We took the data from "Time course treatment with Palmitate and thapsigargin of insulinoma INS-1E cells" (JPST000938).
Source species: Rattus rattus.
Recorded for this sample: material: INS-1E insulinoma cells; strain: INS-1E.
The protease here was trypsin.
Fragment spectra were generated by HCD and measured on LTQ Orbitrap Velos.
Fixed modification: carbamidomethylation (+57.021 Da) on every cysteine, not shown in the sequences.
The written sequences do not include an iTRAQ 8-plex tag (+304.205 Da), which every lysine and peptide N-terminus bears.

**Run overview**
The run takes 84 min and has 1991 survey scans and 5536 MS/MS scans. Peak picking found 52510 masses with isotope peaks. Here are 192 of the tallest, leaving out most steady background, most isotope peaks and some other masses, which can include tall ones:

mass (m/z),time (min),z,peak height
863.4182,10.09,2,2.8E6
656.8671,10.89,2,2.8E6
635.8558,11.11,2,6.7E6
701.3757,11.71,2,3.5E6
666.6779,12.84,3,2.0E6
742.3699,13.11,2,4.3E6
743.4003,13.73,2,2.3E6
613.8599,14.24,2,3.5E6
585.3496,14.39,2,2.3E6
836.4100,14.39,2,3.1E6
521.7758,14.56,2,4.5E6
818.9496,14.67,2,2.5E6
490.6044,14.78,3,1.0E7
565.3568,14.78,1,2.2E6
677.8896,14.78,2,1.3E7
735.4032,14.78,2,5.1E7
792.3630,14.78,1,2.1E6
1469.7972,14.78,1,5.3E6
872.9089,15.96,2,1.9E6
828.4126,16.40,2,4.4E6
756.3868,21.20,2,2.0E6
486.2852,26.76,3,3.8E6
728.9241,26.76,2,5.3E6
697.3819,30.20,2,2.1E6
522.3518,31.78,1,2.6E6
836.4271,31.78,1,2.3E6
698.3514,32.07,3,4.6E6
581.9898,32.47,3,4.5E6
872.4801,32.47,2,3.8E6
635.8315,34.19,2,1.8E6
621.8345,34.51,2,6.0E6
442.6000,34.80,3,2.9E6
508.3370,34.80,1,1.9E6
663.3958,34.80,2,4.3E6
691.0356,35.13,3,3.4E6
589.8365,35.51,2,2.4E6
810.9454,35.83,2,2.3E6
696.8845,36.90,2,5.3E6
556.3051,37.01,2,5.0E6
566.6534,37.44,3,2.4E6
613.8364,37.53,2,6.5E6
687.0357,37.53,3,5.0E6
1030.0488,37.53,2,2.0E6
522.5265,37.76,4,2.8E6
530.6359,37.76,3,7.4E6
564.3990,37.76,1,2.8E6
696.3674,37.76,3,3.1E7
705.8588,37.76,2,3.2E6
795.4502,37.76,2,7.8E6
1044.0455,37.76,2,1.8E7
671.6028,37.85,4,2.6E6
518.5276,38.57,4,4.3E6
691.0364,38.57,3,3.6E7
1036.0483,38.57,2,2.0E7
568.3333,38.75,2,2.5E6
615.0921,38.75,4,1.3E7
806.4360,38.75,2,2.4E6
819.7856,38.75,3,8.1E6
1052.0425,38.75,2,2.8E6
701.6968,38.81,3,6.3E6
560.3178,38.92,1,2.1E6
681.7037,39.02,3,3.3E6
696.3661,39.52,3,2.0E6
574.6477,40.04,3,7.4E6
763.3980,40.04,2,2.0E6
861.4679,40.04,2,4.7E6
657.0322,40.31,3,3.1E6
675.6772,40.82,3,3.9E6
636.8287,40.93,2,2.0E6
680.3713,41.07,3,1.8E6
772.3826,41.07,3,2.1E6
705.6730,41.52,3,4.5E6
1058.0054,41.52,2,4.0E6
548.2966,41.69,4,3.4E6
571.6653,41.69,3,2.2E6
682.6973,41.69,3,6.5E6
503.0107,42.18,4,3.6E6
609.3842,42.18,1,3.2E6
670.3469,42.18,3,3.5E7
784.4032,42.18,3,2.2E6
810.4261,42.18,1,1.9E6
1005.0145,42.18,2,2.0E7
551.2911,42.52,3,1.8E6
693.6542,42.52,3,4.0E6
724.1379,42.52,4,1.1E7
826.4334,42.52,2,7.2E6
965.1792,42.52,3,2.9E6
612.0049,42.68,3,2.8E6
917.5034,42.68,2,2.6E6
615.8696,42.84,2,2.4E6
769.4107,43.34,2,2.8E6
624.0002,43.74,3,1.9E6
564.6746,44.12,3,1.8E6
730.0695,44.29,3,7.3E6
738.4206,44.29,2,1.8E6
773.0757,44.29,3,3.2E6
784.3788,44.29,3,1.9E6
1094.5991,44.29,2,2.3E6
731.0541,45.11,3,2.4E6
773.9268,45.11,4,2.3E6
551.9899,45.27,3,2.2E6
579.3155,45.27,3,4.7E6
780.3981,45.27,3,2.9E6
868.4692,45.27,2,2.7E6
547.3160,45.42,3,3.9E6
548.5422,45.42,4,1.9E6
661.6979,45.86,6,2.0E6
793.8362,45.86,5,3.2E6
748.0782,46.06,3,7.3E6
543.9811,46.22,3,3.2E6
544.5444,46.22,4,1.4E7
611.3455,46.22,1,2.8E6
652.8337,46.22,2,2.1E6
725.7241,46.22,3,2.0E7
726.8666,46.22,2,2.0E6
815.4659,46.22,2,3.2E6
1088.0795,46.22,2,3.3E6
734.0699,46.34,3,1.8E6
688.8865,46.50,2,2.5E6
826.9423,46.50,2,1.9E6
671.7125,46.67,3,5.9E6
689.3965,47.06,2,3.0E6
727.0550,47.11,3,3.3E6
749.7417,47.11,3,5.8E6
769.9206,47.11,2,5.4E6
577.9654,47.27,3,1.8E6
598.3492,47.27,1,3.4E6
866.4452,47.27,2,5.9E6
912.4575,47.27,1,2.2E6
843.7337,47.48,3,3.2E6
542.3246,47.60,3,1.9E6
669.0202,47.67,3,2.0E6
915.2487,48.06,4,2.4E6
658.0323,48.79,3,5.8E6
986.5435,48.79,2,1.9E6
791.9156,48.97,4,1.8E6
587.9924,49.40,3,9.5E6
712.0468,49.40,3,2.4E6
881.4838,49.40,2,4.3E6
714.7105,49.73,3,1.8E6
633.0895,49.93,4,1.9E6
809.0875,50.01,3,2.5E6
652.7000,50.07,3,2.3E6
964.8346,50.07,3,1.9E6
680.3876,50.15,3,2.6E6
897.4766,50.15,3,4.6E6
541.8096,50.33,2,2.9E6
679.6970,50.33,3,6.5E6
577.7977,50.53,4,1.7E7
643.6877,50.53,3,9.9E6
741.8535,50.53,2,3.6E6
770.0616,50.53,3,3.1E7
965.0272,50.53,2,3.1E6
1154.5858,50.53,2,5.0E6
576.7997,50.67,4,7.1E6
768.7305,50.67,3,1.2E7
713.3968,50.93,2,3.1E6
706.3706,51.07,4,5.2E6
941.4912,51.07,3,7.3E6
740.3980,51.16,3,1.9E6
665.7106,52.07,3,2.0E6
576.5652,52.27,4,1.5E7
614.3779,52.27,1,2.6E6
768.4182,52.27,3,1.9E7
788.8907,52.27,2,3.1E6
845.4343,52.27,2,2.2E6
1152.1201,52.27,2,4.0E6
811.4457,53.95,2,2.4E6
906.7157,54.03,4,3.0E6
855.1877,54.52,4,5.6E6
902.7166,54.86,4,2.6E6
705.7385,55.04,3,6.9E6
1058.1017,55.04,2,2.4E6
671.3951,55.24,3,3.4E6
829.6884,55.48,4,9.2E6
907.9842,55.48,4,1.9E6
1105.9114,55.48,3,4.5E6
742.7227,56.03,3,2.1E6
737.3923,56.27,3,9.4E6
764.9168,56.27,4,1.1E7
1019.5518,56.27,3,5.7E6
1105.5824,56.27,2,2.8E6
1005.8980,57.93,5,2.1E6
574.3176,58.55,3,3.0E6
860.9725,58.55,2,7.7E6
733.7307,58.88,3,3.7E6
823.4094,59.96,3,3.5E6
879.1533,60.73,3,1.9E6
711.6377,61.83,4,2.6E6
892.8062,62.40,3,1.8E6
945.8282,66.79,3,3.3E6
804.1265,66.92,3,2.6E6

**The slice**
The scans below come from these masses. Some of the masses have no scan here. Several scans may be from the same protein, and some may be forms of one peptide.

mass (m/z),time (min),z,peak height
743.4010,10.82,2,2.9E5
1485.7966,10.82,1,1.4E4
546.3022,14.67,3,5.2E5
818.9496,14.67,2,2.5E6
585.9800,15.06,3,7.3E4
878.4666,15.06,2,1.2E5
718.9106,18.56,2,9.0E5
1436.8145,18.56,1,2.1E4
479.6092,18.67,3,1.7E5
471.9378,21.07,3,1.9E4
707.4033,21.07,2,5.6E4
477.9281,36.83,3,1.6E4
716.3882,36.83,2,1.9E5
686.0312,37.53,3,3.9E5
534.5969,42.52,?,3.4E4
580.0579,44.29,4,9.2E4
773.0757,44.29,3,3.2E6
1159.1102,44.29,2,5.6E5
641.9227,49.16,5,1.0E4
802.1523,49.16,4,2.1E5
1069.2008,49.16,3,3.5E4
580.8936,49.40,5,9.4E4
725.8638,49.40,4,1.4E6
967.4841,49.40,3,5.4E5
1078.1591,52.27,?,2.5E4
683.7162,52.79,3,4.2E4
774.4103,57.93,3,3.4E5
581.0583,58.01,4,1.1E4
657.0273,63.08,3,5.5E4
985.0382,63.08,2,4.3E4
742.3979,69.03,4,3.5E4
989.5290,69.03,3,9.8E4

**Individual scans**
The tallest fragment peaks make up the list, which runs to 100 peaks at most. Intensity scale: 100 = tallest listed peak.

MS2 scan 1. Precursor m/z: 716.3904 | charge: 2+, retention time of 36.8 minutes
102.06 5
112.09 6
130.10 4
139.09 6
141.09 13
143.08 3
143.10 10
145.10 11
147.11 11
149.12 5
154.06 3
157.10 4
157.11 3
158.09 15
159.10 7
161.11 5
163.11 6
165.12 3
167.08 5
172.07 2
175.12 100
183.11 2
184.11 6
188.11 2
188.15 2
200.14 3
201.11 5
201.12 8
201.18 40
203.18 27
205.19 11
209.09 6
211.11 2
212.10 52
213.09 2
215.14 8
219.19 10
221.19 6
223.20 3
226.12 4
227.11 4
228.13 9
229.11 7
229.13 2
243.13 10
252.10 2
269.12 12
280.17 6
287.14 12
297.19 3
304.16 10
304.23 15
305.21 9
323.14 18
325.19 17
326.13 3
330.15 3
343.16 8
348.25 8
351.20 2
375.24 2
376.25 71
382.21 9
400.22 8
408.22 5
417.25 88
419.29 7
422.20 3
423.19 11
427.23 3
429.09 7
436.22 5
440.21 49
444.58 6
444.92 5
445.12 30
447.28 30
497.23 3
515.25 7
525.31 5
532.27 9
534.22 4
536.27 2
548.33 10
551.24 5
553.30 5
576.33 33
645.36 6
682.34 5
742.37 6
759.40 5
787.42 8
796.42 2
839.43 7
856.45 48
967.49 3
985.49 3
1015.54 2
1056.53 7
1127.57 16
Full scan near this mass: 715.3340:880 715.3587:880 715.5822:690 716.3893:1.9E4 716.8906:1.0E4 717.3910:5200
Ion assignments: y(1) at 175.12, y(3) at 417.25, b(1) at 376.25, int PN at 212.10, int PNLD at 440.21, y(7) at 856.45, b(3) at 576.33, b(2) at 447.28, int PNL at 325.19, y(1)-NH3 at 158.09, y(2)-NH3 at 287.14, y(2) at 304.16, int LE at 243.13, a(3) at 548.33, y(4) at 532.27, int NL at 228.13, tag ion at 305.21, int LE-CO at 215.14, b(5) at 787.42, y(3)-NH3 at 400.22, a(1) at 348.25, int NLD at 343.16, a(2) at 419.29, y(4)-NH3 at 515.25, y(9) at 1056.53, y(7)-NH3 at 839.43, y(6)-NH3 at 742.37, y(5) at 645.36, immonium R-NH3 at 112.09, int PN-CO at 184.11, int EP-H2O at 209.09, immonium E at 102.06, int PNLDL at 553.30, y(6) at 759.40, int PNLDLE at 682.34, int EP at 227.11, y(8)-H2O at 967.49, y(1)-H2O at 157.11, int NL-CO at 200.14, y(8) at 985.49, b(7) at 1015.54
Hits: {"AAEPNLDLER": 0.99}

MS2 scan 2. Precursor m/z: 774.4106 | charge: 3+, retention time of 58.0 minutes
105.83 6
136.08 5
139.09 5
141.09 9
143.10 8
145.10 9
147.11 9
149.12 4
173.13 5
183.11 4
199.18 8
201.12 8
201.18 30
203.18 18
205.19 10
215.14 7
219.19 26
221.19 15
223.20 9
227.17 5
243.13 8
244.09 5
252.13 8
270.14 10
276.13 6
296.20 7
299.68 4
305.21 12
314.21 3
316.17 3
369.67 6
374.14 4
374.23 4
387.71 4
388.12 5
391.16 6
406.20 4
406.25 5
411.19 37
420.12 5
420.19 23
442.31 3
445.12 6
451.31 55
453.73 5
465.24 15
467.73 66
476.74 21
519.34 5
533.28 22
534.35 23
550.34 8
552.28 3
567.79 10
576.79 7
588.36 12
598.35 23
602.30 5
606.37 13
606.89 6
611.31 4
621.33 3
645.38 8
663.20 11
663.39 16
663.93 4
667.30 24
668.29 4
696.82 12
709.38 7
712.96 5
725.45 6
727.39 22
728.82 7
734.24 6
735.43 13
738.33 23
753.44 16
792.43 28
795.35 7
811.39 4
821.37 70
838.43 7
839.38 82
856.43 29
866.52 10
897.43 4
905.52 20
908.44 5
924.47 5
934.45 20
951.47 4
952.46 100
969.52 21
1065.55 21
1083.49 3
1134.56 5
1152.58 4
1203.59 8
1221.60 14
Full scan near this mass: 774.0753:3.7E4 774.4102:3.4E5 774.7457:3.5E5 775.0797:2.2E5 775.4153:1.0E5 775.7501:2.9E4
Ion assignments: b(6) at 952.46, b(5) at 839.38, b(5)-H2O at 821.37, y(1) at 451.31, y(4) at 856.43, y(11)^2 at 792.43, b(3) at 667.30, b(4) at 738.33, y(2) at 598.35, y(2)-CH4SO at 534.35, y(3) at 727.39, b(7) at 1065.55, y(5) at 969.52, y(5)-CH4SO at 905.52, b(6)-H2O at 934.45, y(3)-CH4SO at 663.39, b(1) at 465.24, b(9)-H2O at 1221.60, tag ion at 305.21, int LE at 243.13, int LL-CO at 199.18, int LS at 201.12, int LLS-H2O at 296.20, y(3)-H2O at 709.38, y(4)-H2O at 838.43, int TL at 215.14, b(8)-H2O at 1134.56, int LL at 227.17, a(6) at 924.47, int LS-CO at 173.13, a(5) at 811.39, int LS-H2O at 183.11, b(8) at 1152.58, y(2)^2 at 299.68, b(2) at 552.28, int LLS at 314.21
Hits: {"CSDATLLSSLLEEM(+15.99)K": 0.99}

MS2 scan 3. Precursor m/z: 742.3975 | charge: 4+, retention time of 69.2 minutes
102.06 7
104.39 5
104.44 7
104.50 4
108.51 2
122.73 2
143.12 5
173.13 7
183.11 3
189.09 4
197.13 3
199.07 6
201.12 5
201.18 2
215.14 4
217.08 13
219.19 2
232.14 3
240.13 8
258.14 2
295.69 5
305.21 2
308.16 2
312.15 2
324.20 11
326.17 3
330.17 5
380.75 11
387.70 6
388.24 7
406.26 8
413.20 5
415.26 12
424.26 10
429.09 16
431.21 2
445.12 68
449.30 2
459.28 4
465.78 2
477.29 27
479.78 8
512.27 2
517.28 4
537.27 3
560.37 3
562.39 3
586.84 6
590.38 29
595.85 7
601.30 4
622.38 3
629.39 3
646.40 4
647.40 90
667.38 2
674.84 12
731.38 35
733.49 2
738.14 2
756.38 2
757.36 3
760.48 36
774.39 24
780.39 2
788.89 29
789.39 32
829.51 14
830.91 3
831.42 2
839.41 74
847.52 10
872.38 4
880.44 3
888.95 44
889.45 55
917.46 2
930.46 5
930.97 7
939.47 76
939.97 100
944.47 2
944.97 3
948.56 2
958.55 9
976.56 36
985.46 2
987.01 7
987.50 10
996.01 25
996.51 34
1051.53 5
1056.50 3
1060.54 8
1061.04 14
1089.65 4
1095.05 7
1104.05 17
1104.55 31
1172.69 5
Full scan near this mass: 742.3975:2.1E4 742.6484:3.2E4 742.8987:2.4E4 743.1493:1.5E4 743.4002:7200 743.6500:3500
Ion assignments: y(16)^2 M+1 at 939.97, b(4) at 647.40, y(16)^2 at 939.47, y(14)^2 at 839.41, y(15)^2 M+1 at 889.45, y(15)^2 at 888.95, b(5) at 760.48, b(7) at 976.56, y(12)^2 at 731.38, y(17)^2 M+1 at 996.51, y(13)^2 M+1 at 789.39, y(19)^2 M+1 at 1104.55, b(3) at 590.38, y(13)^2 at 788.89, b(2) at 477.29, y(17)^2 at 996.01, y(6) at 774.39, y(19)^2 at 1104.05, y(18)^2 M+1 at 1061.04, b(6)-H2O at 829.51, int SE at 217.08, y(11)^2 at 674.84, int LTVT at 415.26, y(17)-NH3^2 at 987.50, b(6) at 847.52, b(7)-H2O at 958.55, b(1) at 406.26, y(18)^2 at 1060.54, int GIS-H2O at 240.13, y(19)-H2O^2 at 1095.05, y(16)-NH3^2 at 930.97, y(17)-H2O^2 at 987.01, y(3) at 388.24, int IS-CO at 173.13, immonium E at 102.06, int SE-H2O at 199.07, y(6)^2 at 387.70, int IS at 201.12, b(9)-H2O at 1172.69, int ISE at 330.17, y(16)-H2O^2 at 930.46, y(18)-H2O^2 at 1051.53, int SE-CO at 189.09, y(10)^2 at 601.30, y(7)-NH3 at 872.38, int LT at 215.14, y(4) at 517.28, b(2)-H2O at 459.28, b(8) at 1089.65, y(6)-NH3 at 757.36, y(9)-NH3 at 1056.50, int IS-H2O at 183.11, y(14)-NH3^2 at 830.91, b(4)-H2O at 629.39, y(2) at 232.14, y(15)-NH3^2 at 880.44, y(9)^2 at 537.27, a(3) at 562.39, int LT-H2O at 197.13, y(8)-NH3 at 985.46, y(6)-H2O at 756.38, int GIS at 258.14, y(14)-NH3^2 M+1 at 831.42, int SELT at 431.21, tag ion at 305.21, a(2) at 449.30, p-NH3^4 at 738.14, int ISE-H2O at 312.15, a(7) at 948.56
Hits: {"TALGISELTVTDLFQAIDQEERGR": 0.99}

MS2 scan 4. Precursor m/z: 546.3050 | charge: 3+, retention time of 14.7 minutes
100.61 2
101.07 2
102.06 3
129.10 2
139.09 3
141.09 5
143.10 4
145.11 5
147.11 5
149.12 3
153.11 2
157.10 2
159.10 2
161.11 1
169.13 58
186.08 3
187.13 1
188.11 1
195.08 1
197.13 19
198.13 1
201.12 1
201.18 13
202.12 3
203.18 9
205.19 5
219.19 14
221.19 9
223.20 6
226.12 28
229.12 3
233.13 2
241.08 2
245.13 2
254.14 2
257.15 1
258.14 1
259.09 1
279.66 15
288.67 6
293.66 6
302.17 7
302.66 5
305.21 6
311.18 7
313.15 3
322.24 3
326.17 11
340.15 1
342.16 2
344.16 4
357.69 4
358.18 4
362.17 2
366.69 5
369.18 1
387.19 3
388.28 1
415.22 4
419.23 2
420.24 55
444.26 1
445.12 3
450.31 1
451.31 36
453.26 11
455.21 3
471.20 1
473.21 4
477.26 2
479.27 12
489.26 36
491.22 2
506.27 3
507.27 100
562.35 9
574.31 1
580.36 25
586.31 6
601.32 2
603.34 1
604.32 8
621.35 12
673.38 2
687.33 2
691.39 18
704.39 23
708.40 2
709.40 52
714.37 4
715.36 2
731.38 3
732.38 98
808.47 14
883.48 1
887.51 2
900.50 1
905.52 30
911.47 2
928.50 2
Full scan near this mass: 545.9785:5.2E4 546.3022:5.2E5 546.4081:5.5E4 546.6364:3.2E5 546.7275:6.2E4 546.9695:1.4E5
Ion assignments: b(2) at 507.27, b(4) at 732.38, int PV-CO at 169.13, b(1) at 420.24, y(3) at 709.40, y(1) at 451.31, b(2)-H2O at 489.26, y(5) at 905.52, int PQ at 226.12, y(2) at 580.36, a(4) at 704.39, int PV at 197.13, y(3)-H2O at 691.39, y(4) at 808.47, a(2) at 479.27, y(5)^2 at 453.26, int PVE at 326.17, y(2)-H2O at 562.35, b(3) at 604.32, tag ion at 305.21, b(3)-H2O at 586.31, b(4)-H2O at 714.37, int VE at 229.12, int SPQ at 313.15, int PVEE at 455.21, immonium E at 102.06, b(6)-NH3 at 911.47, b(6) at 928.50, y(5)-H2O at 887.51, immonium Q at 101.07, int EE-H2O at 241.08, b(4)-NH3 at 715.36, int EE at 259.09, a(6) at 900.50, y(5)-H2O^2 at 444.26, int PV M+1 at 198.13, int VE-CO at 201.12
Hits: {"DSPQPVEEK": 0.99}

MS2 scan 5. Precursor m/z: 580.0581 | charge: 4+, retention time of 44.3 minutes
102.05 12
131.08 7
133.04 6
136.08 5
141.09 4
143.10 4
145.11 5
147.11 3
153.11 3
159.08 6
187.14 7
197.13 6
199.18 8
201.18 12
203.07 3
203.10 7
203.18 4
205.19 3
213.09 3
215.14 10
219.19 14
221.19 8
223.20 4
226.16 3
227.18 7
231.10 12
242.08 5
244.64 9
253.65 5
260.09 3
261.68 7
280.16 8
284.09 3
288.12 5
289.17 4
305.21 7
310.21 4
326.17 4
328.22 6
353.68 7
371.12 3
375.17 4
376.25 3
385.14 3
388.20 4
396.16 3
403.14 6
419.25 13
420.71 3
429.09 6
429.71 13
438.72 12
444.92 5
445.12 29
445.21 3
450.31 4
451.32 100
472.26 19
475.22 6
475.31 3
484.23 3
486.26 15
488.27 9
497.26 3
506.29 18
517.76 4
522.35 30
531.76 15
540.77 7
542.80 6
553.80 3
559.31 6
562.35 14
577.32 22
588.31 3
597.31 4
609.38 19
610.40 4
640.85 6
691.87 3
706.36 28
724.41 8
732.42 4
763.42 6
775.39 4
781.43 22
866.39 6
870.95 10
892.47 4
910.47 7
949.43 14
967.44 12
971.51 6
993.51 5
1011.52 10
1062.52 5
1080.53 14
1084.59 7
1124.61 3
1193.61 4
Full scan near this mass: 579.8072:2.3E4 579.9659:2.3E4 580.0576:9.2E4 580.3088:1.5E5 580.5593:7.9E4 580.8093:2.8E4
Ion assignments: y(1) at 451.32, y(2) at 522.35, b(4) at 706.36, b(3) at 577.32, y(5) at 781.43, y(3) at 609.38, b(2) at 506.29, b(7) at 1080.53, b(6)-H2O at 949.43, b(1) at 419.25, b(6) at 967.44, immonium E at 102.05, int TE at 231.10, y(13)^2 at 870.95, y(7) at 1011.52, int TL at 215.14, b(2)-H2O at 488.27, int LI-CO at 199.18, y(4) at 724.41, int TL-CO at 187.14, int LI at 227.18, y(2)^2 at 261.68, tag ion at 305.21, y(6) at 910.47, int TE-CO at 203.10, int SA-CO at 131.08, int TL-H2O at 197.13, b(5) at 866.39, int TLI at 328.22, int SA at 159.08, int TEGD at 403.14, b(3)-H2O at 559.31, immonium C(cam) at 133.04, y(5)-H2O at 763.42, int GDS-H2O at 242.08, int SAE at 288.12, y(7)-H2O at 993.51, b(7)-H2O at 1062.52, b(8) at 1193.61, y(6)-H2O at 892.47, int TLI-H2O at 310.21, int CTL at 375.17, int GDS at 260.09, int TE-H2O at 213.09, int DS at 203.07, y(8) at 1124.61, y(1)^2 at 226.16, y(8)-H2O^2 at 553.80, y(7)-H2O^2 at 497.26
Hits: {"NSAECTLILTEGDSAK": 0.99}

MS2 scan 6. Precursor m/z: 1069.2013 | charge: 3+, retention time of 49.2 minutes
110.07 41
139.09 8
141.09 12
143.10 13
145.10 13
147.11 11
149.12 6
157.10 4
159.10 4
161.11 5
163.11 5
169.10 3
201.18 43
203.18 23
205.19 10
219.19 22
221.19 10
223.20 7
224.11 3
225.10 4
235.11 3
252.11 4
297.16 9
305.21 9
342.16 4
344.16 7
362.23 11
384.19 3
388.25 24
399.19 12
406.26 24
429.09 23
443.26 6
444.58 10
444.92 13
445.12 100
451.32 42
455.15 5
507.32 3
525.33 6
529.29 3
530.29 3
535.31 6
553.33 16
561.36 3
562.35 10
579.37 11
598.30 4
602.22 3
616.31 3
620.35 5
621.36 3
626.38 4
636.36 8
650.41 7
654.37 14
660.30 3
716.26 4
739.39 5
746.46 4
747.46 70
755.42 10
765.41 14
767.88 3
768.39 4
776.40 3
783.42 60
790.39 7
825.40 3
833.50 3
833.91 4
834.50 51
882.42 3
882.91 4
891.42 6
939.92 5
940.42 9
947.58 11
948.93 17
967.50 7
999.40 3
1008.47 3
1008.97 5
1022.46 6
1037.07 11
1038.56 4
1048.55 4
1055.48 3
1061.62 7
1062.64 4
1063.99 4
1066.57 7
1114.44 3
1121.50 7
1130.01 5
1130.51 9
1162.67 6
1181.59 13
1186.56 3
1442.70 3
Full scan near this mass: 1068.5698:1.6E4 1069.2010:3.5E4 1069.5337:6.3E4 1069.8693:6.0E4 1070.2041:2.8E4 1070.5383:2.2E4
Ion assignments: y(4) at 747.46, b(4) at 783.42, y(5) at 834.50, y(1) at 451.32, immonium H at 110.07, b(1) at 406.26, b(14)^2 at 948.93, b(2) at 553.33, b(3) at 654.37, b(4)-H2O at 765.41, b(8) at 1181.59, int PSVD at 399.19, y(2) at 579.37, y(6) at 947.58, y(2)-NH3 at 562.35, a(4) at 755.42, b(14)-NH3^2 at 940.42, b(17)^2 M+1 at 1130.51, tag ion at 305.21, int PAQ at 297.16, b(3)-H2O at 636.36, y(3) at 650.41, y(7) at 1061.62, b(17)-NH3^2 at 1121.50, b(11)^2 at 790.39, b(6) at 967.50, b(7) at 1066.57, b(15)^2 at 1022.46, a(2) at 525.33, b(2)-H2O at 535.31, b(13)^2 at 891.42, y(8) at 1162.67, b(17)^2 at 1130.01, b(14)-H2O^2 at 939.92, int HSDD at 455.15, b(13)-NH3^2 at 882.91, b(12)^2 at 833.91, int HS at 225.10, int NH at 252.11, y(7) M+1 at 1062.64, a(7) at 1038.56, b(16)-H2O^2 at 1063.99, a(3) at 626.38, b(7)-H2O at 1048.55, int PSVDFN at 660.30, int PA at 169.10, y(2)-H2O at 561.36, b(10) at 1442.70, int NH-CO at 224.11, b(18)^2 at 1186.56, b(12)-NH3^2 at 825.40, int SPAQ at 384.19
Hits: {"TFTEPSVDFNHSDDFTNISPAQK": 0.99}

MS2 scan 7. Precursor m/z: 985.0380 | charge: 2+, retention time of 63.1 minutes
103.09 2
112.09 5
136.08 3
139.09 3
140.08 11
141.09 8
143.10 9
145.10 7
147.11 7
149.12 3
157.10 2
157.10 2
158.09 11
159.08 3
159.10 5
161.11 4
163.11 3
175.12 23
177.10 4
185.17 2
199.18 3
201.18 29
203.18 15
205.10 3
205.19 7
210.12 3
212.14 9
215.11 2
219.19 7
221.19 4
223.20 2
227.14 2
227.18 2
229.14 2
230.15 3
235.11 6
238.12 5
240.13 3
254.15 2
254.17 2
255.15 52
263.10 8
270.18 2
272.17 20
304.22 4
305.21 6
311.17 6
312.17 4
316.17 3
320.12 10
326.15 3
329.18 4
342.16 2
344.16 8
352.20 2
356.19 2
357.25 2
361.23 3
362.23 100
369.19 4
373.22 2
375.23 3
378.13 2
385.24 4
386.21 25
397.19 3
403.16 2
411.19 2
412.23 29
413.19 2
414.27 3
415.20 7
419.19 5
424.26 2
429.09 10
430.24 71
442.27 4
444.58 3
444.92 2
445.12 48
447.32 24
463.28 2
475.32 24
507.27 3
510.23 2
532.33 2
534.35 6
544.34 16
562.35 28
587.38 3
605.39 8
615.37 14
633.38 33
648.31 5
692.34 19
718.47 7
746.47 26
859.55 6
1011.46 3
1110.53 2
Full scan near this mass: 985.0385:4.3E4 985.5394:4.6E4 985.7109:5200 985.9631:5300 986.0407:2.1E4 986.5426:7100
Ion assignments: b(1) at 362.23, y(4) at 430.24, y(2)-NH3 at 255.15, b(4) at 633.38, y(4)-H2O at 412.23, b(3) at 562.35, b(5) at 746.47, b(2) at 475.32, a(2) at 447.32, y(1) at 175.12, y(2) at 272.17, y(6) at 692.34, b(3)-H2O at 544.34, b(4)-H2O at 615.37, y(1)-NH3 at 158.09, int GFD at 320.12, a(4) at 605.39, int FD at 263.10, a(5) at 718.47, b(6) at 859.55, int FD-CO at 235.11, a(3) at 534.35, tag ion at 305.21, immonium R-NH3 at 112.09, int VGFD at 419.19, int GF-CO at 177.10, int ISAL at 385.24, int SA at 159.08, y(9) at 1011.46, int GF at 205.10, int LI-CO at 199.18, int VG at 157.10, int DFD at 378.13, y(1)-H2O at 157.10, int LI at 227.18, y(10) at 1110.53, y(3)-NH3 at 356.19, y(3) at 373.22, int IVG at 270.18
Hits: {"GISALIVGFDFDGTPR": 0.99}

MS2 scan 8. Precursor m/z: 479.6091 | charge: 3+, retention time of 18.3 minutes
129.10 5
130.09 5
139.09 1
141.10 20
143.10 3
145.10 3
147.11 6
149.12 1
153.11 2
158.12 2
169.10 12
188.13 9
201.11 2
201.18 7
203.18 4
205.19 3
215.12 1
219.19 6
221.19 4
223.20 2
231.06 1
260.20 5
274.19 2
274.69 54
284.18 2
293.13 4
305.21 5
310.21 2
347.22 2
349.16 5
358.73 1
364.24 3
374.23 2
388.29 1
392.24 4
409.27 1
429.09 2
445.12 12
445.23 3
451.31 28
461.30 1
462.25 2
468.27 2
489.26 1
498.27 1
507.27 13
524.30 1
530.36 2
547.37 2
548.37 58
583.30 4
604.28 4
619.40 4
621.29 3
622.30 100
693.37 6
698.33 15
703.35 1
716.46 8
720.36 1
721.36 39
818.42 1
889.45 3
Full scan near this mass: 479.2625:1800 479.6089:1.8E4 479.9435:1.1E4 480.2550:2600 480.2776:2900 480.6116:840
Ion assignments: b(3) at 622.30, y(2) at 548.37, y(2)^2 at 274.69, b(4) at 721.36, y(1) at 451.31, int PA-CO at 141.10, b(2) at 507.27, int PA at 169.10, y(4) at 716.46, a(4) at 693.37, tag ion at 305.21, b(3)-H2O at 604.28, y(3) at 619.40, b(1) at 392.24, b(6) at 889.45, a(1) at 364.24, y(2)-H2O at 530.36, y(3)^2 at 310.21, b(4)-H2O at 703.35, b(5) at 818.42, y(4)^2 at 358.73, b(2)-H2O at 489.26, int DD at 231.06
Hits: {"SDDVPAPK": 0.99}

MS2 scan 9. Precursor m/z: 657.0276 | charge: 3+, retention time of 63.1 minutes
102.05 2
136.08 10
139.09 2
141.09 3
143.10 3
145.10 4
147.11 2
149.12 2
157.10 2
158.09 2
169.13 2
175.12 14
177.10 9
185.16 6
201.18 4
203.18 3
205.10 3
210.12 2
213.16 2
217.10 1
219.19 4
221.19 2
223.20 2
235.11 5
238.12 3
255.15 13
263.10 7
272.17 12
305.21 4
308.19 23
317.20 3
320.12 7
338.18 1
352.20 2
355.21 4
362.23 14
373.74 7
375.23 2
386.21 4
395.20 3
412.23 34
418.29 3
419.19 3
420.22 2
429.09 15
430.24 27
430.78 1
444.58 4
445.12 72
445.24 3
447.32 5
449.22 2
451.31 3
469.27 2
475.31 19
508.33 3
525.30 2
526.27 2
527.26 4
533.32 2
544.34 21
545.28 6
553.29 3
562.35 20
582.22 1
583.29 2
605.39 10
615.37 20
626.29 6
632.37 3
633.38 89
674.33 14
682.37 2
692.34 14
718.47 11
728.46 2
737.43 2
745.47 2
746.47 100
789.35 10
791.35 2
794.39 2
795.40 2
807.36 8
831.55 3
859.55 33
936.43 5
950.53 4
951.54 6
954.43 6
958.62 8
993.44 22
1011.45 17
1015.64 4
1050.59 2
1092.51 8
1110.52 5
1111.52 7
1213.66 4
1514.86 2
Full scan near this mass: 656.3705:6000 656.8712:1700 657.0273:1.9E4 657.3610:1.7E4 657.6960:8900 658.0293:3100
The same neutral mass as scan 7, in a different charge state and at about the same time. Shared peaks include that scan's b(5), b(6), y(1), y(2), y(4), y(6), y(9) and y(10).
Ion assignments: b(5) at 746.47, b(4) at 633.38, y(4)-H2O at 412.23, b(6) at 859.55, y(4) at 430.24, y(9)-H2O at 993.44, b(3)-H2O at 544.34, b(3) at 562.35, b(4)-H2O at 615.37, b(2) at 475.31, y(9) at 1011.45, y(1) at 175.12, y(6) at 692.34, y(6)-H2O at 674.33, b(1) at 362.23, y(2)-NH3 at 255.15, y(2) at 272.17, a(5) at 718.47, y(7)-H2O at 789.35, a(4) at 605.39, int GF-CO at 177.10, y(7) at 807.36, b(7) at 958.62, y(10)-H2O at 1092.51, int GFD at 320.12, int FD at 263.10, y(10) M+1 at 1111.52, y(8) at 954.43, y(5) at 545.28, int IV-CO at 185.16, y(10) at 1110.52, a(2) at 447.32, y(8)-H2O at 936.43, int FD-CO at 235.11, y(5)-H2O at 527.26, y(3)-H2O at 355.21, tag ion at 305.21, b(8) at 1015.64, int VGFD at 419.19, int GF at 205.10, a(6) at 831.55, int VG at 157.10, int IV at 213.16, b(5)-H2O at 728.46, y(1)-NH3 at 158.09
Hits: {"GISALIVGFDFDGTPR": 0.99}

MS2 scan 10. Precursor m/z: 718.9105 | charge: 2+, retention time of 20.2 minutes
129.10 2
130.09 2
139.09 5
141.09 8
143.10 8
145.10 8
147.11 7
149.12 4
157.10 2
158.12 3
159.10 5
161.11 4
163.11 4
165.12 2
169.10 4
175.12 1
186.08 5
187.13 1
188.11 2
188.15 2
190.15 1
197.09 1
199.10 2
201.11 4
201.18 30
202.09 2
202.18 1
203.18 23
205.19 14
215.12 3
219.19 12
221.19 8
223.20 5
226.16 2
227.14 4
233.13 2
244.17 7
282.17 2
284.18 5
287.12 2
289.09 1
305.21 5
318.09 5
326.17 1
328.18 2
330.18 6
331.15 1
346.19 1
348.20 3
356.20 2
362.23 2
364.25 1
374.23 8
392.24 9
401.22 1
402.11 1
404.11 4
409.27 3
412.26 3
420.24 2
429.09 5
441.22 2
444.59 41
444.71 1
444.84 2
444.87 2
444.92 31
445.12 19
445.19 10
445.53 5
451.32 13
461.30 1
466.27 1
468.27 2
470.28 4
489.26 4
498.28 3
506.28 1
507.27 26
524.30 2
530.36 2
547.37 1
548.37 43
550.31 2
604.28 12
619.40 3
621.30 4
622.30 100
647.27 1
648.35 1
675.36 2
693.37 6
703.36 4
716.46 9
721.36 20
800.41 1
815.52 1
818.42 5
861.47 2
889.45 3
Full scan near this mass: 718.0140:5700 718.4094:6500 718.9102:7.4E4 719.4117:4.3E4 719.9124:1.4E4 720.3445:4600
The same neutral mass as scan 8, at another charge, but 2 min later. The peaks in common include that scan's b(3), b(4), b(5), b(6), y(1), y(2), y(3) and y(4).
Ion assignments: b(3) at 622.30, y(2) at 548.37, b(2) at 507.27, b(4) at 721.36, y(1) at 451.32, b(3)-H2O at 604.28, y(4) at 716.46, b(1) at 392.24, a(4) at 693.37, tag ion at 305.21, b(5) at 818.42, b(2)-H2O at 489.26, b(4)-H2O at 703.36, b(6) at 889.45, y(3) at 619.40, y(2)-H2O at 530.36, a(6) at 861.47, y(5) at 815.52, a(1) at 364.25, b(5)-H2O at 800.41
Hits: {"SDDVPAPK": 0.99}

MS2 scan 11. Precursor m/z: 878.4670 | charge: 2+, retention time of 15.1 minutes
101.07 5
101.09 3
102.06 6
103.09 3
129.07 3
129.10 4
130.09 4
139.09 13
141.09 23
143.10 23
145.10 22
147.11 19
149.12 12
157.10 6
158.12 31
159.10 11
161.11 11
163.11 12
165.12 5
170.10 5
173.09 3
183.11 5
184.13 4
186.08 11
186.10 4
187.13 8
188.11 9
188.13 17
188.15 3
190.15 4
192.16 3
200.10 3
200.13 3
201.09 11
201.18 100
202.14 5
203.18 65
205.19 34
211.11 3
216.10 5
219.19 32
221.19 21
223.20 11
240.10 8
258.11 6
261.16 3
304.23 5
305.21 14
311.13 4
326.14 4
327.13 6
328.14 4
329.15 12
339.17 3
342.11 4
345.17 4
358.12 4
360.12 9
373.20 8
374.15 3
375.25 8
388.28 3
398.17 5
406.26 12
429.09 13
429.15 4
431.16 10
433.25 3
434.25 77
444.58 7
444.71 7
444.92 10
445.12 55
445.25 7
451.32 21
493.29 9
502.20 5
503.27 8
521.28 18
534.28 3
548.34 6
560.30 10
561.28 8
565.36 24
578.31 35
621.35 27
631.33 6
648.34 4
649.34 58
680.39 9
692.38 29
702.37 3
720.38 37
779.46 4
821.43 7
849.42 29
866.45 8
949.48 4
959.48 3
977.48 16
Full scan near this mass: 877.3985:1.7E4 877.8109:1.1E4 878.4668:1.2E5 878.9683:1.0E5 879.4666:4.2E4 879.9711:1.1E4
Ion assignments: b(1) at 434.25, b(4) at 649.34, b(5) at 720.38, b(3) at 578.31, a(5) at 692.38, b(6) at 849.42, a(4) at 621.35, y(2) at 565.36, y(1) at 451.32, b(2) at 521.28, b(7) at 977.48, tag ion at 305.21, int AEQ at 329.15, a(1) at 406.26, b(3)-H2O at 560.30, y(3) at 680.39, a(2) at 493.29, b(2)-H2O at 503.27, a(6) at 821.43, immonium E at 102.06, y(2)-NH3 at 548.34, b(4)-H2O at 631.33, immonium Q at 101.07, int SGA at 216.10, y(4) at 779.46, a(7) at 949.48, int AEQ-H2O at 311.13, b(7)-H2O at 959.48, b(5)-H2O at 702.37, int GAA at 200.10
Hits: {"ESGAAEQVDNK": 0.99}

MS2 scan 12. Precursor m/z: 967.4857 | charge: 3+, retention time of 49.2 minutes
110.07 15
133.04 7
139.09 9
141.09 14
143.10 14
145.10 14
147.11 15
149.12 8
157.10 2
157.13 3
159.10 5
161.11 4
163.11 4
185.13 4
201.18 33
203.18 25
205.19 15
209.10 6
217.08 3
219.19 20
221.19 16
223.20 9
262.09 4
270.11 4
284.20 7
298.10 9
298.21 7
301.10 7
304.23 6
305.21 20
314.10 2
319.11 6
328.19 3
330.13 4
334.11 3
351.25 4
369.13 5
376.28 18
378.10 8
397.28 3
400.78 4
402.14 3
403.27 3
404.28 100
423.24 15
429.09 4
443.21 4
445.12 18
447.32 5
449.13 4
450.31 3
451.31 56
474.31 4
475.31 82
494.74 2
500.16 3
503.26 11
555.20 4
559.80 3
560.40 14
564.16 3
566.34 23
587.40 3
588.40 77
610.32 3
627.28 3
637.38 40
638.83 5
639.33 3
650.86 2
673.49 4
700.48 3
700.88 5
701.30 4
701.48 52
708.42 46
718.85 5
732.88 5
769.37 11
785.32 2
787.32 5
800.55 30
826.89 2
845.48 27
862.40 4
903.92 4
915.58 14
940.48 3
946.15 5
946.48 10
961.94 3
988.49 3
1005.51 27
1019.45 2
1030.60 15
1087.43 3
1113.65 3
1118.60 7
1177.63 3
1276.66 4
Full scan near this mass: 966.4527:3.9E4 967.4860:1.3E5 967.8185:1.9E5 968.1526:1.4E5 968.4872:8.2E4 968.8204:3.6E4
Ion assignments: b(1) at 404.28, b(2) at 475.31, b(3) at 588.40, y(1) at 451.31, b(4) at 701.48, y(4) at 708.42, y(3) at 637.38, b(5) at 800.55, y(6) at 1005.51, y(5) at 845.48, y(2) at 566.34, tag ion at 305.21, a(1) at 376.28, immonium H at 110.07, b(7) at 1030.60, y(5)^2 at 423.24, b(6) at 915.58, a(3) at 560.40, y(11)^2 at 769.37, y(6)^2 at 503.26, p-CH4SO^3 M+1 at 946.48, int CH at 298.10, int DDM(+15.99) at 378.10, int TCG-H2O at 301.10, int AIL at 298.21, y(7) at 1118.60, immonium C(cam) at 133.04, int HA at 209.10, int TCG at 319.11, p-CH4SO^3 at 946.15, a(2) at 447.32, int CHA at 369.13, y(9)^2 at 638.83, y(10)^2 at 718.85, int AI at 185.13, int DDM(+15.99)A at 449.13, int LVDD at 443.21, a(4) at 673.49, int CH-CO at 270.11, int VDD at 330.13, y(9) at 1276.66, y(13)^2 at 862.40, int TC at 262.09, int DM(+15.99)A at 334.11, y(6)-NH3 at 988.49, int AILV at 397.28, b(8) at 1177.63, y(7)^2 at 559.80, b(8)-CH4SO at 1113.65, int AI-CO at 157.13, y(8)^2 at 610.32, int DT at 217.08, y(9)^2 M+1 at 639.33, int LVD at 328.19, y(6)-NH3^2 at 494.74, y(12)^2 at 826.89
Hits: {"VAILVDDM(+15.99)ADTCGTICHAADK": 0.99}

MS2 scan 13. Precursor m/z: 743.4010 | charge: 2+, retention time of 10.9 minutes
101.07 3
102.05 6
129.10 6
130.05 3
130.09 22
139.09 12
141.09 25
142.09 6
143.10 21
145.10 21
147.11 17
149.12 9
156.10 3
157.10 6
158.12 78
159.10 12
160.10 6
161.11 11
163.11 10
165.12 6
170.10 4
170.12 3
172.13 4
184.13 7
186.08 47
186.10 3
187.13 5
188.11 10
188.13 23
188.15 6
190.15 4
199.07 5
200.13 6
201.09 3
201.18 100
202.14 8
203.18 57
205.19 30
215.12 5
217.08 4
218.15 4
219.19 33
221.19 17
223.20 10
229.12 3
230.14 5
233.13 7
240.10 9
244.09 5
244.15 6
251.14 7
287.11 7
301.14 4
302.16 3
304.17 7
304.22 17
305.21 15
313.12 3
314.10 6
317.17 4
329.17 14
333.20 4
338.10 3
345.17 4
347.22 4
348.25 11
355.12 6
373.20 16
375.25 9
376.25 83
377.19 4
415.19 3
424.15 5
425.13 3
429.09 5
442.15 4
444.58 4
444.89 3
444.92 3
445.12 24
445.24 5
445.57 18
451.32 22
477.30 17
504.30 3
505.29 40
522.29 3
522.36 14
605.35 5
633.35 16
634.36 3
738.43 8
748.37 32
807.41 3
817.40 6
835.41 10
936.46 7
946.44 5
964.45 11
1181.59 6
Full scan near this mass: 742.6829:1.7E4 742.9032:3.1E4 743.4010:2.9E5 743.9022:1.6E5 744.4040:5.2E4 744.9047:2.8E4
Ion assignments: b(1) at 376.25, b(2) at 505.29, b(4) at 748.37, y(1) at 451.32, a(2) at 477.30, b(3) at 633.35, tag ion at 305.21, b(6) at 964.45, a(1) at 348.25, b(5) at 835.41, y(4) at 738.43, a(6) at 936.46, immonium E at 102.05, b(5)-H2O at 817.40, a(3) at 605.35, b(6)-H2O at 946.44, immonium Q at 101.07, a(5) at 807.41, y(3)-NH3 at 634.36
Hits: {"AEQDSEAK": 0.99}

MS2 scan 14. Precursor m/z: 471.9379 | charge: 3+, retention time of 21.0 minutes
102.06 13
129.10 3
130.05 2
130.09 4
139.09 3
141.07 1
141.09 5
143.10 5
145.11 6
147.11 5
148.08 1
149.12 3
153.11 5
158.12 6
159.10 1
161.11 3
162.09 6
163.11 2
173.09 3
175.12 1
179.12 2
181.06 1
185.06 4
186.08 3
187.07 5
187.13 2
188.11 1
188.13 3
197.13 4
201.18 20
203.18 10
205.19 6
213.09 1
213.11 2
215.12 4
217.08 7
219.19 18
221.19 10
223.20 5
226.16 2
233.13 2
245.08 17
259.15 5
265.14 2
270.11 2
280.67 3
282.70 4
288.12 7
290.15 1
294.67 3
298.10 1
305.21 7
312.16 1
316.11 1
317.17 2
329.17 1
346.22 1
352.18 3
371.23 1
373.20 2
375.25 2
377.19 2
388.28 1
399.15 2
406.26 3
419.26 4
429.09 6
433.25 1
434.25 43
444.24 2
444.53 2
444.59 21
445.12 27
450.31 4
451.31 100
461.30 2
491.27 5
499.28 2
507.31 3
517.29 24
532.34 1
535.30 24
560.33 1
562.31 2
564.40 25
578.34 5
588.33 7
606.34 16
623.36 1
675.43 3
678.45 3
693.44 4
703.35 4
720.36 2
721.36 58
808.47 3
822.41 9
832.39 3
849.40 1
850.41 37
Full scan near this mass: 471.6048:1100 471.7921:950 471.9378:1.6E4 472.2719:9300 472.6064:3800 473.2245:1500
Ion assignments: y(1) at 451.31, b(4) at 721.36, b(1) at 434.25, b(5) at 850.41, y(2) at 564.40, b(2) at 535.30, b(2)-H2O at 517.29, int DE at 245.08, b(3) at 606.34, immonium E at 102.06, a(5) at 822.41, tag ion at 305.21, b(3)-H2O at 588.33, int TAD at 288.12, int DE-CO at 217.08, int AD at 187.07, a(3) at 578.34, y(2)^2 at 282.70, b(4)-H2O at 703.35, y(3) at 693.44, y(3)-H2O at 675.43, y(4) at 808.47, b(5)-H2O at 832.39, int TA at 173.09, a(1) at 406.26, a(2) at 507.31, y(1)^2 at 226.16, int TAD-H2O at 270.11, int ADE at 316.11, int ADE-H2O at 298.10
Hits: {"ETADELK": 0.99}

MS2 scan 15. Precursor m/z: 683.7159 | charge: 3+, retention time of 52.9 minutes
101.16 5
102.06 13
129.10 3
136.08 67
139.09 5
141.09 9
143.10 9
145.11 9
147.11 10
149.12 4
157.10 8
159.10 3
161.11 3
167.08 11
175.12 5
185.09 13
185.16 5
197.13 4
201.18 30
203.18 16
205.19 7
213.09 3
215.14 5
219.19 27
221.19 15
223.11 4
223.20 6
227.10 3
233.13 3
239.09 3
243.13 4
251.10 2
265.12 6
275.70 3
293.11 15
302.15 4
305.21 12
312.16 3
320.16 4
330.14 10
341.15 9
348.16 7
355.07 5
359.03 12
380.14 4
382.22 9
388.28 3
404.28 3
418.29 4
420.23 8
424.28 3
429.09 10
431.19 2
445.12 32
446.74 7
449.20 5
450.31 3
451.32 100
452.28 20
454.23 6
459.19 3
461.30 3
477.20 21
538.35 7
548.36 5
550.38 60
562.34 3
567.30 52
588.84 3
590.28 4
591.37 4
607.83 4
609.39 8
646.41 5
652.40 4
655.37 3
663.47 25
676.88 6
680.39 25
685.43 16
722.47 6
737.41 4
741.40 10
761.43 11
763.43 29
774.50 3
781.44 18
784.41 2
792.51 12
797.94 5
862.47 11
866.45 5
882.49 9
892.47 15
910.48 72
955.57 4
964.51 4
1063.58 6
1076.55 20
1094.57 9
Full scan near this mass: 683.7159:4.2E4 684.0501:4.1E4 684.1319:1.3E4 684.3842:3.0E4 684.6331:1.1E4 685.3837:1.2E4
Ion assignments: y(1) at 451.32, b(5) at 910.48, immonium Y at 136.08, y(2) at 550.38, b(2) at 567.30, b(4)-H2O at 763.43, y(3) at 663.47, b(3) at 680.39, int EPSY at 477.20, b(1) at 452.28, b(7)-H2O at 1076.55, b(4) at 781.44, int YE at 293.11, b(5)-H2O at 892.47, int PS at 185.09, immonium E at 102.06, tag ion at 305.21, y(4) at 792.51, int PS-H2O at 167.08, int PSY-H2O at 330.14, b(7) at 1094.57, a(5) at 882.49, int PS-CO at 157.10, int PSY at 348.16, int YE-CO at 265.12, int LT at 215.14, int SY-CO at 223.11, y(5) at 955.57, int LT-H2O at 197.13, int EL at 243.13, int PSYEL at 590.28, a(3) at 652.40, int SYE at 380.14, a(1) at 424.28, y(4)-H2O at 774.50, int EP at 227.10, y(2)^2 at 275.70, int SY at 251.10
Hits: {"FDLTEPSYELVK": 0.99}

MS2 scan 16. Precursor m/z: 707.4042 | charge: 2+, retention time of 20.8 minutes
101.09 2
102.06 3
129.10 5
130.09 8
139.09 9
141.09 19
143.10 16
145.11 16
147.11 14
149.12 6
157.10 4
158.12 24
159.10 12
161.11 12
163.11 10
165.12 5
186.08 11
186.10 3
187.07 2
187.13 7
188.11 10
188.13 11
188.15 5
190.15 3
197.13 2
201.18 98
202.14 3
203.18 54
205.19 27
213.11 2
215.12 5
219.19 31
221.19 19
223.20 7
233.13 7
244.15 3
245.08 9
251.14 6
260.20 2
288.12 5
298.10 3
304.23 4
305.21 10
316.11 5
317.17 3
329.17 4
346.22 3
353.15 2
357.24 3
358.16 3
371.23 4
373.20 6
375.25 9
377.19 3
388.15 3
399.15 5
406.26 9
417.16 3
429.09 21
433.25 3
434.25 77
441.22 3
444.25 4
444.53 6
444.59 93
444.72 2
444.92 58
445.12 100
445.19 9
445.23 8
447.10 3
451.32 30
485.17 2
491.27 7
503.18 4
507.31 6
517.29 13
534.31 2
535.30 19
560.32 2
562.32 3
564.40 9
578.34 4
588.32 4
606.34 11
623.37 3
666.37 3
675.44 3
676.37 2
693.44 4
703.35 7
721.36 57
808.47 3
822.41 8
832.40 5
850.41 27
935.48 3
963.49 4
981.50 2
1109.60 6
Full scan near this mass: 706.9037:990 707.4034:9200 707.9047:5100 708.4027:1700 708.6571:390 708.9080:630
The same neutral mass as scan 14, in a different charge state and at about the same time. The peaks in common include scan 14's b(2), b(3), b(4), b(5), y(1), y(2), y(3) and y(4).
Ion assignments: b(1) at 434.25, b(4) at 721.36, y(1) at 451.32, b(5) at 850.41, b(2) at 535.30, b(2)-H2O at 517.29, b(3) at 606.34, tag ion at 305.21, a(1) at 406.26, y(2) at 564.40, a(5) at 822.41, b(4)-H2O at 703.35, a(2) at 507.31, int TAD at 288.12, int ADE at 316.11, b(5)-H2O at 832.40, y(3) at 693.44, b(3)-H2O at 588.32, b(6) at 963.49, a(3) at 578.34, immonium E at 102.06, y(3)-H2O at 675.44, int TADE at 417.16, int DEL at 358.16, int ADE-H2O at 298.10, y(4) at 808.47
Hits: {"ETADELK": 0.99}

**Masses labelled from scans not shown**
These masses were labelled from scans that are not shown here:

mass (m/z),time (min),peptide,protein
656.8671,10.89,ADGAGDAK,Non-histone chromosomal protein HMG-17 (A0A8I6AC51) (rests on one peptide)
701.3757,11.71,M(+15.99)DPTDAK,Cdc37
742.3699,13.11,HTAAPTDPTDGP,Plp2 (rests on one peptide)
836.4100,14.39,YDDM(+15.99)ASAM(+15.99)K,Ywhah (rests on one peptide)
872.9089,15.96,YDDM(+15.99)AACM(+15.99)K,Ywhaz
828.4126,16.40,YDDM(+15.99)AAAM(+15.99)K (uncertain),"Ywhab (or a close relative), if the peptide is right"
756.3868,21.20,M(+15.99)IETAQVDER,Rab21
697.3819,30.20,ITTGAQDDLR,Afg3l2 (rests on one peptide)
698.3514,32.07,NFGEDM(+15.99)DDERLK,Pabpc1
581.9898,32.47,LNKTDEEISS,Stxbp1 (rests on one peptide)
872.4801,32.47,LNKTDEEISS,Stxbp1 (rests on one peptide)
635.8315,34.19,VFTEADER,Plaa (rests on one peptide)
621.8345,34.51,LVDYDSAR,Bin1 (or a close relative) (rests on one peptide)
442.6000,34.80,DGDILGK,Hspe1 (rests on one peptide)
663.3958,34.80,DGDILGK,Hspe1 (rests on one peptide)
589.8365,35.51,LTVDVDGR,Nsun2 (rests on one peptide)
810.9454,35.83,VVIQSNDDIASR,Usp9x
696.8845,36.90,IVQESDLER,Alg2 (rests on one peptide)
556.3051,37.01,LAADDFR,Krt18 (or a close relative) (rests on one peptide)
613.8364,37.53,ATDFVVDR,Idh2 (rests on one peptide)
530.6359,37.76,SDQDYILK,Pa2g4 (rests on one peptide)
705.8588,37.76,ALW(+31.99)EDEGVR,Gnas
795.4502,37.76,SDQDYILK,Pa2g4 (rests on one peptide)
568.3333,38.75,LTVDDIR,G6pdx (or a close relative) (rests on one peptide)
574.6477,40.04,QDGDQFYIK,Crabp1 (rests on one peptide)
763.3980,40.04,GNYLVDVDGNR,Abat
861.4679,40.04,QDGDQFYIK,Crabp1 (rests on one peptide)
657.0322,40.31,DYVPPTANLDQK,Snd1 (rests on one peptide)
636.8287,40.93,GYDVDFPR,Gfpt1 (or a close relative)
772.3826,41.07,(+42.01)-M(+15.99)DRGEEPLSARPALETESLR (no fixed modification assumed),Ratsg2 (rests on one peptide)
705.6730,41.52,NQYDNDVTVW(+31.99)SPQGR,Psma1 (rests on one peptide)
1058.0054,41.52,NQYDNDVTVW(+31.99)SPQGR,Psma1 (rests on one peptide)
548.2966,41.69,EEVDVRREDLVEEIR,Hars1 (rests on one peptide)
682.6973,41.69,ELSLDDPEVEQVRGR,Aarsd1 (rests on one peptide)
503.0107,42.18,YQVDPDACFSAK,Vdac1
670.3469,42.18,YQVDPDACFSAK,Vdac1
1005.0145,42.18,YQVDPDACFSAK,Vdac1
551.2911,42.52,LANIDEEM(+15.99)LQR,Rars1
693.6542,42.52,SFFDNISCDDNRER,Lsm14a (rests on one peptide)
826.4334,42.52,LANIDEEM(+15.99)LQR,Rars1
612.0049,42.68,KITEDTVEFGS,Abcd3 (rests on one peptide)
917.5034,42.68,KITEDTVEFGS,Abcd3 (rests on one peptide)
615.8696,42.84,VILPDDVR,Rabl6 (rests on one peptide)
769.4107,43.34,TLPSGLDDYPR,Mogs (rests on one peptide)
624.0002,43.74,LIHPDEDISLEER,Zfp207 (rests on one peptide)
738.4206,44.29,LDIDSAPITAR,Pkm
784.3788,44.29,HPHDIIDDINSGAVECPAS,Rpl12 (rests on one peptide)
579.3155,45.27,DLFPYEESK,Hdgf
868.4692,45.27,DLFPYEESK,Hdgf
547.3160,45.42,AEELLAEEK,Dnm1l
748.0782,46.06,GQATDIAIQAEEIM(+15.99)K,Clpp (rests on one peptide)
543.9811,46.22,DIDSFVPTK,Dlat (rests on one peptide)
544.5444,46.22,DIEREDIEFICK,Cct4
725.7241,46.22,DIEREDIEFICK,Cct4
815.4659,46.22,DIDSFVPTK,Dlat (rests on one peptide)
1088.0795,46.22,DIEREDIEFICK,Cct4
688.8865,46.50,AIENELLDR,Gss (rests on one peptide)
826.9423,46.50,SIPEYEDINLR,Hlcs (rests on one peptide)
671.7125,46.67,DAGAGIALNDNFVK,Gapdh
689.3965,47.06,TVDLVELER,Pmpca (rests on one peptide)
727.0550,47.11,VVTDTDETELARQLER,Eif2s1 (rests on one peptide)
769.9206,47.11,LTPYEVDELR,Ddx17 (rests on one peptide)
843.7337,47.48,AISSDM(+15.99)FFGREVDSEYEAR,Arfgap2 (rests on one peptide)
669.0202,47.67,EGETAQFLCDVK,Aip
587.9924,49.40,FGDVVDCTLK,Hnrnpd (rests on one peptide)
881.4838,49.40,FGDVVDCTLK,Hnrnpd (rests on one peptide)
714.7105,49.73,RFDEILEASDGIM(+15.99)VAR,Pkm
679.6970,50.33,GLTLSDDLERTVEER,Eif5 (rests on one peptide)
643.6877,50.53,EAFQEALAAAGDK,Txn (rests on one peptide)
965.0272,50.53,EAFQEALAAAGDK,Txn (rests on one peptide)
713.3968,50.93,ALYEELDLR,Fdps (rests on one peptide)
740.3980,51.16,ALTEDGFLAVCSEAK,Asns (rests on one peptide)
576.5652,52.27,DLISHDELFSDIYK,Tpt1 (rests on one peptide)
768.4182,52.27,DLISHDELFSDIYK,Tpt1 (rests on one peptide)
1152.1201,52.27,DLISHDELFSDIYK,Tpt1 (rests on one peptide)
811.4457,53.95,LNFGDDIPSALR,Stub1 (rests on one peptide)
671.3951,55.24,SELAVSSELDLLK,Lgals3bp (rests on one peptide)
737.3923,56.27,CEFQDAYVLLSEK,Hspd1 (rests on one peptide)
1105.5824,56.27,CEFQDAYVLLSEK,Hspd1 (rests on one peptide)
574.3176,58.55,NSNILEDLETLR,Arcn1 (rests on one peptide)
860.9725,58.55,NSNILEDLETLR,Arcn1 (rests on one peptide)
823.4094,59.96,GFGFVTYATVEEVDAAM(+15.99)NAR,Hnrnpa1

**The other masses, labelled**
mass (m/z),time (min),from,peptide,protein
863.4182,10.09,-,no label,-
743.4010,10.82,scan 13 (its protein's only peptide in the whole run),AEQDSEAK,Lactb (rests on one peptide)
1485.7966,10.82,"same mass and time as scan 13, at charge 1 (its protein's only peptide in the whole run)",AEQDSEAK,Lactb (rests on one peptide)
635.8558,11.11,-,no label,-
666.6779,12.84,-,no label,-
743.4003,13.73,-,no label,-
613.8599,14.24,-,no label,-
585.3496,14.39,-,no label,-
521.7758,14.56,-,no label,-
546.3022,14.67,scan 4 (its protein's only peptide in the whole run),DSPQPVEEK,Uqcc1 (rests on one peptide)
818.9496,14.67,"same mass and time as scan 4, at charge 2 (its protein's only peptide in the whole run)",DSPQPVEEK,Uqcc1 (rests on one peptide)
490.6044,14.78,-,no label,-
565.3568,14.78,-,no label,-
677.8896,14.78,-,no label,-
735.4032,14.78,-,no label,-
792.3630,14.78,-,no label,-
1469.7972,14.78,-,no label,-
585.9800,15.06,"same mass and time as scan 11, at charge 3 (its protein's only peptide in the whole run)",ESGAAEQVDNK,Ankfy1 (rests on one peptide)
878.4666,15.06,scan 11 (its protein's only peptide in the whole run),ESGAAEQVDNK,Ankfy1 (rests on one peptide)
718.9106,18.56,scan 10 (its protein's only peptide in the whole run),SDDVPAPK,Fn1 (rests on one peptide)
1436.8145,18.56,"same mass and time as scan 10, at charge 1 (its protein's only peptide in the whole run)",SDDVPAPK,Fn1 (rests on one peptide)
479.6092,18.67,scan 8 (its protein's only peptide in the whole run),SDDVPAPK,Fn1 (rests on one peptide)
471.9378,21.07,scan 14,ETADELK,Map3k4
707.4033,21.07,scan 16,ETADELK,Map3k4
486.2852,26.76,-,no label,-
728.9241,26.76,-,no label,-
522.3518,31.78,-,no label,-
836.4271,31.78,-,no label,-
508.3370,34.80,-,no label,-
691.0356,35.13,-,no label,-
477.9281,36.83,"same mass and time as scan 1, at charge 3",AAEPNLDLER,Macf1
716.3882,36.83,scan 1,AAEPNLDLER,Macf1
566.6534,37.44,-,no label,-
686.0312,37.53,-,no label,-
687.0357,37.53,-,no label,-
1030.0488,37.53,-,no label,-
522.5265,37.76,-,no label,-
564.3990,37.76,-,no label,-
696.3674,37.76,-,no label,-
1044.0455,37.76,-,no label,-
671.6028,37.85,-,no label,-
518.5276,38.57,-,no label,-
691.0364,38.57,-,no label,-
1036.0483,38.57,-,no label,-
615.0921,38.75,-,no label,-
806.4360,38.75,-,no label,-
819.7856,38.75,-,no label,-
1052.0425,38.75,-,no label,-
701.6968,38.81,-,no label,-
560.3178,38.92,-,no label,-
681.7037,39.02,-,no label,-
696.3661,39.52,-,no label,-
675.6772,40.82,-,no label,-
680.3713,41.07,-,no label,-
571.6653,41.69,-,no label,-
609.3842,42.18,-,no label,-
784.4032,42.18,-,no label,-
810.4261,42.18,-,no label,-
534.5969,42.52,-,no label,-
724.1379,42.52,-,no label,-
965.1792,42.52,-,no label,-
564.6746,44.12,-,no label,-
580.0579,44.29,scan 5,NSAECTLILTEGDSAK,Top2a
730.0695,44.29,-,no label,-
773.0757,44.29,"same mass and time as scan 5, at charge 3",NSAECTLILTEGDSAK,Top2a
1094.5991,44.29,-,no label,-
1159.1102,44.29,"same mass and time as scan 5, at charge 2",NSAECTLILTEGDSAK,Top2a
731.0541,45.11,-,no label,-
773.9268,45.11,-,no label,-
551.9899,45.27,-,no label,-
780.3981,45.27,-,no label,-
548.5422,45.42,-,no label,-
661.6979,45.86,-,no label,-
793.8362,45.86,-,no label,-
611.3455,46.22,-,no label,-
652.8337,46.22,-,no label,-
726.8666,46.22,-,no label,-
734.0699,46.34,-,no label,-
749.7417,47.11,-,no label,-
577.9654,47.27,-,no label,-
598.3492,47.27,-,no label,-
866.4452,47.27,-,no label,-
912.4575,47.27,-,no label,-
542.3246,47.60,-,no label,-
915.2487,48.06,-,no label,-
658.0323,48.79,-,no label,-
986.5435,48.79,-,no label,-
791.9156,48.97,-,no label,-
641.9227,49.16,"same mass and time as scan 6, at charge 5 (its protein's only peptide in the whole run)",TFTEPSVDFNHSDDFTNISPAQK,Rictor (rests on one peptide)
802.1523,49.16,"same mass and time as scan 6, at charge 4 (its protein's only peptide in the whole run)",TFTEPSVDFNHSDDFTNISPAQK,Rictor (rests on one peptide)
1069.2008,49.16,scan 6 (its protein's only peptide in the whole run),TFTEPSVDFNHSDDFTNISPAQK,Rictor (rests on one peptide)
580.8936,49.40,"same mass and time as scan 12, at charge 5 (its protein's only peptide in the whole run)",VAILVDDM(+15.99)ADTCGTICHAADK,Prps1 (or a close relative) (rests on one peptide)
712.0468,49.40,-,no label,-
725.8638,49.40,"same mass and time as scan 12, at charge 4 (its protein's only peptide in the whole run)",VAILVDDM(+15.99)ADTCGTICHAADK,Prps1 (or a close relative) (rests on one peptide)
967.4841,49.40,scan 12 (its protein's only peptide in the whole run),VAILVDDM(+15.99)ADTCGTICHAADK,Prps1 (or a close relative) (rests on one peptide)
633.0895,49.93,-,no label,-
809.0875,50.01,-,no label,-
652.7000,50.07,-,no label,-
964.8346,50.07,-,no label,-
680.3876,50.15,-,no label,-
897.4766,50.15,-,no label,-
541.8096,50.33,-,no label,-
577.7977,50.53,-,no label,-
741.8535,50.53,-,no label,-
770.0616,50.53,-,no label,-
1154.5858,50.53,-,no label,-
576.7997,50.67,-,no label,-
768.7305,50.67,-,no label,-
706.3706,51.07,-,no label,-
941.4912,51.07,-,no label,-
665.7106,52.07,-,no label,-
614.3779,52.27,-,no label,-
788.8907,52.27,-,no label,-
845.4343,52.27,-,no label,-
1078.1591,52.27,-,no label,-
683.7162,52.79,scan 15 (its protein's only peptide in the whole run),FDLTEPSYELVK,Tenm3 (rests on one peptide)
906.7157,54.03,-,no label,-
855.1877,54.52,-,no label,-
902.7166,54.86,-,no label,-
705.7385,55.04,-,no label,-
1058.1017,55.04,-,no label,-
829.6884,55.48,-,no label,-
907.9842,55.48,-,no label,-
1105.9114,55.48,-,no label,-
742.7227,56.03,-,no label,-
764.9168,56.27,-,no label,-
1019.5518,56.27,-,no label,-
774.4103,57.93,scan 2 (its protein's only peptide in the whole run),CSDATLLSSLLEEM(+15.99)K,Ap3d1 (rests on one peptide)
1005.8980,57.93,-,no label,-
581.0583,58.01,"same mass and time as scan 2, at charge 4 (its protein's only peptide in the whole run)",CSDATLLSSLLEEM(+15.99)K,Ap3d1 (rests on one peptide)
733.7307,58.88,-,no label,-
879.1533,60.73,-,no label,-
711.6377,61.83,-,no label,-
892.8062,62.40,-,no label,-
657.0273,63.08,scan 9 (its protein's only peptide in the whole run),GISALIVGFDFDGTPR,Proteasome subunit alpha type (A6KMC6) (rests on one peptide)
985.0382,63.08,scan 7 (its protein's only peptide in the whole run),GISALIVGFDFDGTPR,Proteasome subunit alpha type (A6KMC6) (rests on one peptide)
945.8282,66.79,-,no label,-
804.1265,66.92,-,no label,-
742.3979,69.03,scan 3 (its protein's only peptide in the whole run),TALGISELTVTDLFQAIDQEERGR,Lpcat1 (rests on one peptide)
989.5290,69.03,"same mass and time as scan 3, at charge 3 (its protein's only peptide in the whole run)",TALGISELTVTDLFQAIDQEERGR,Lpcat1 (rests on one peptide)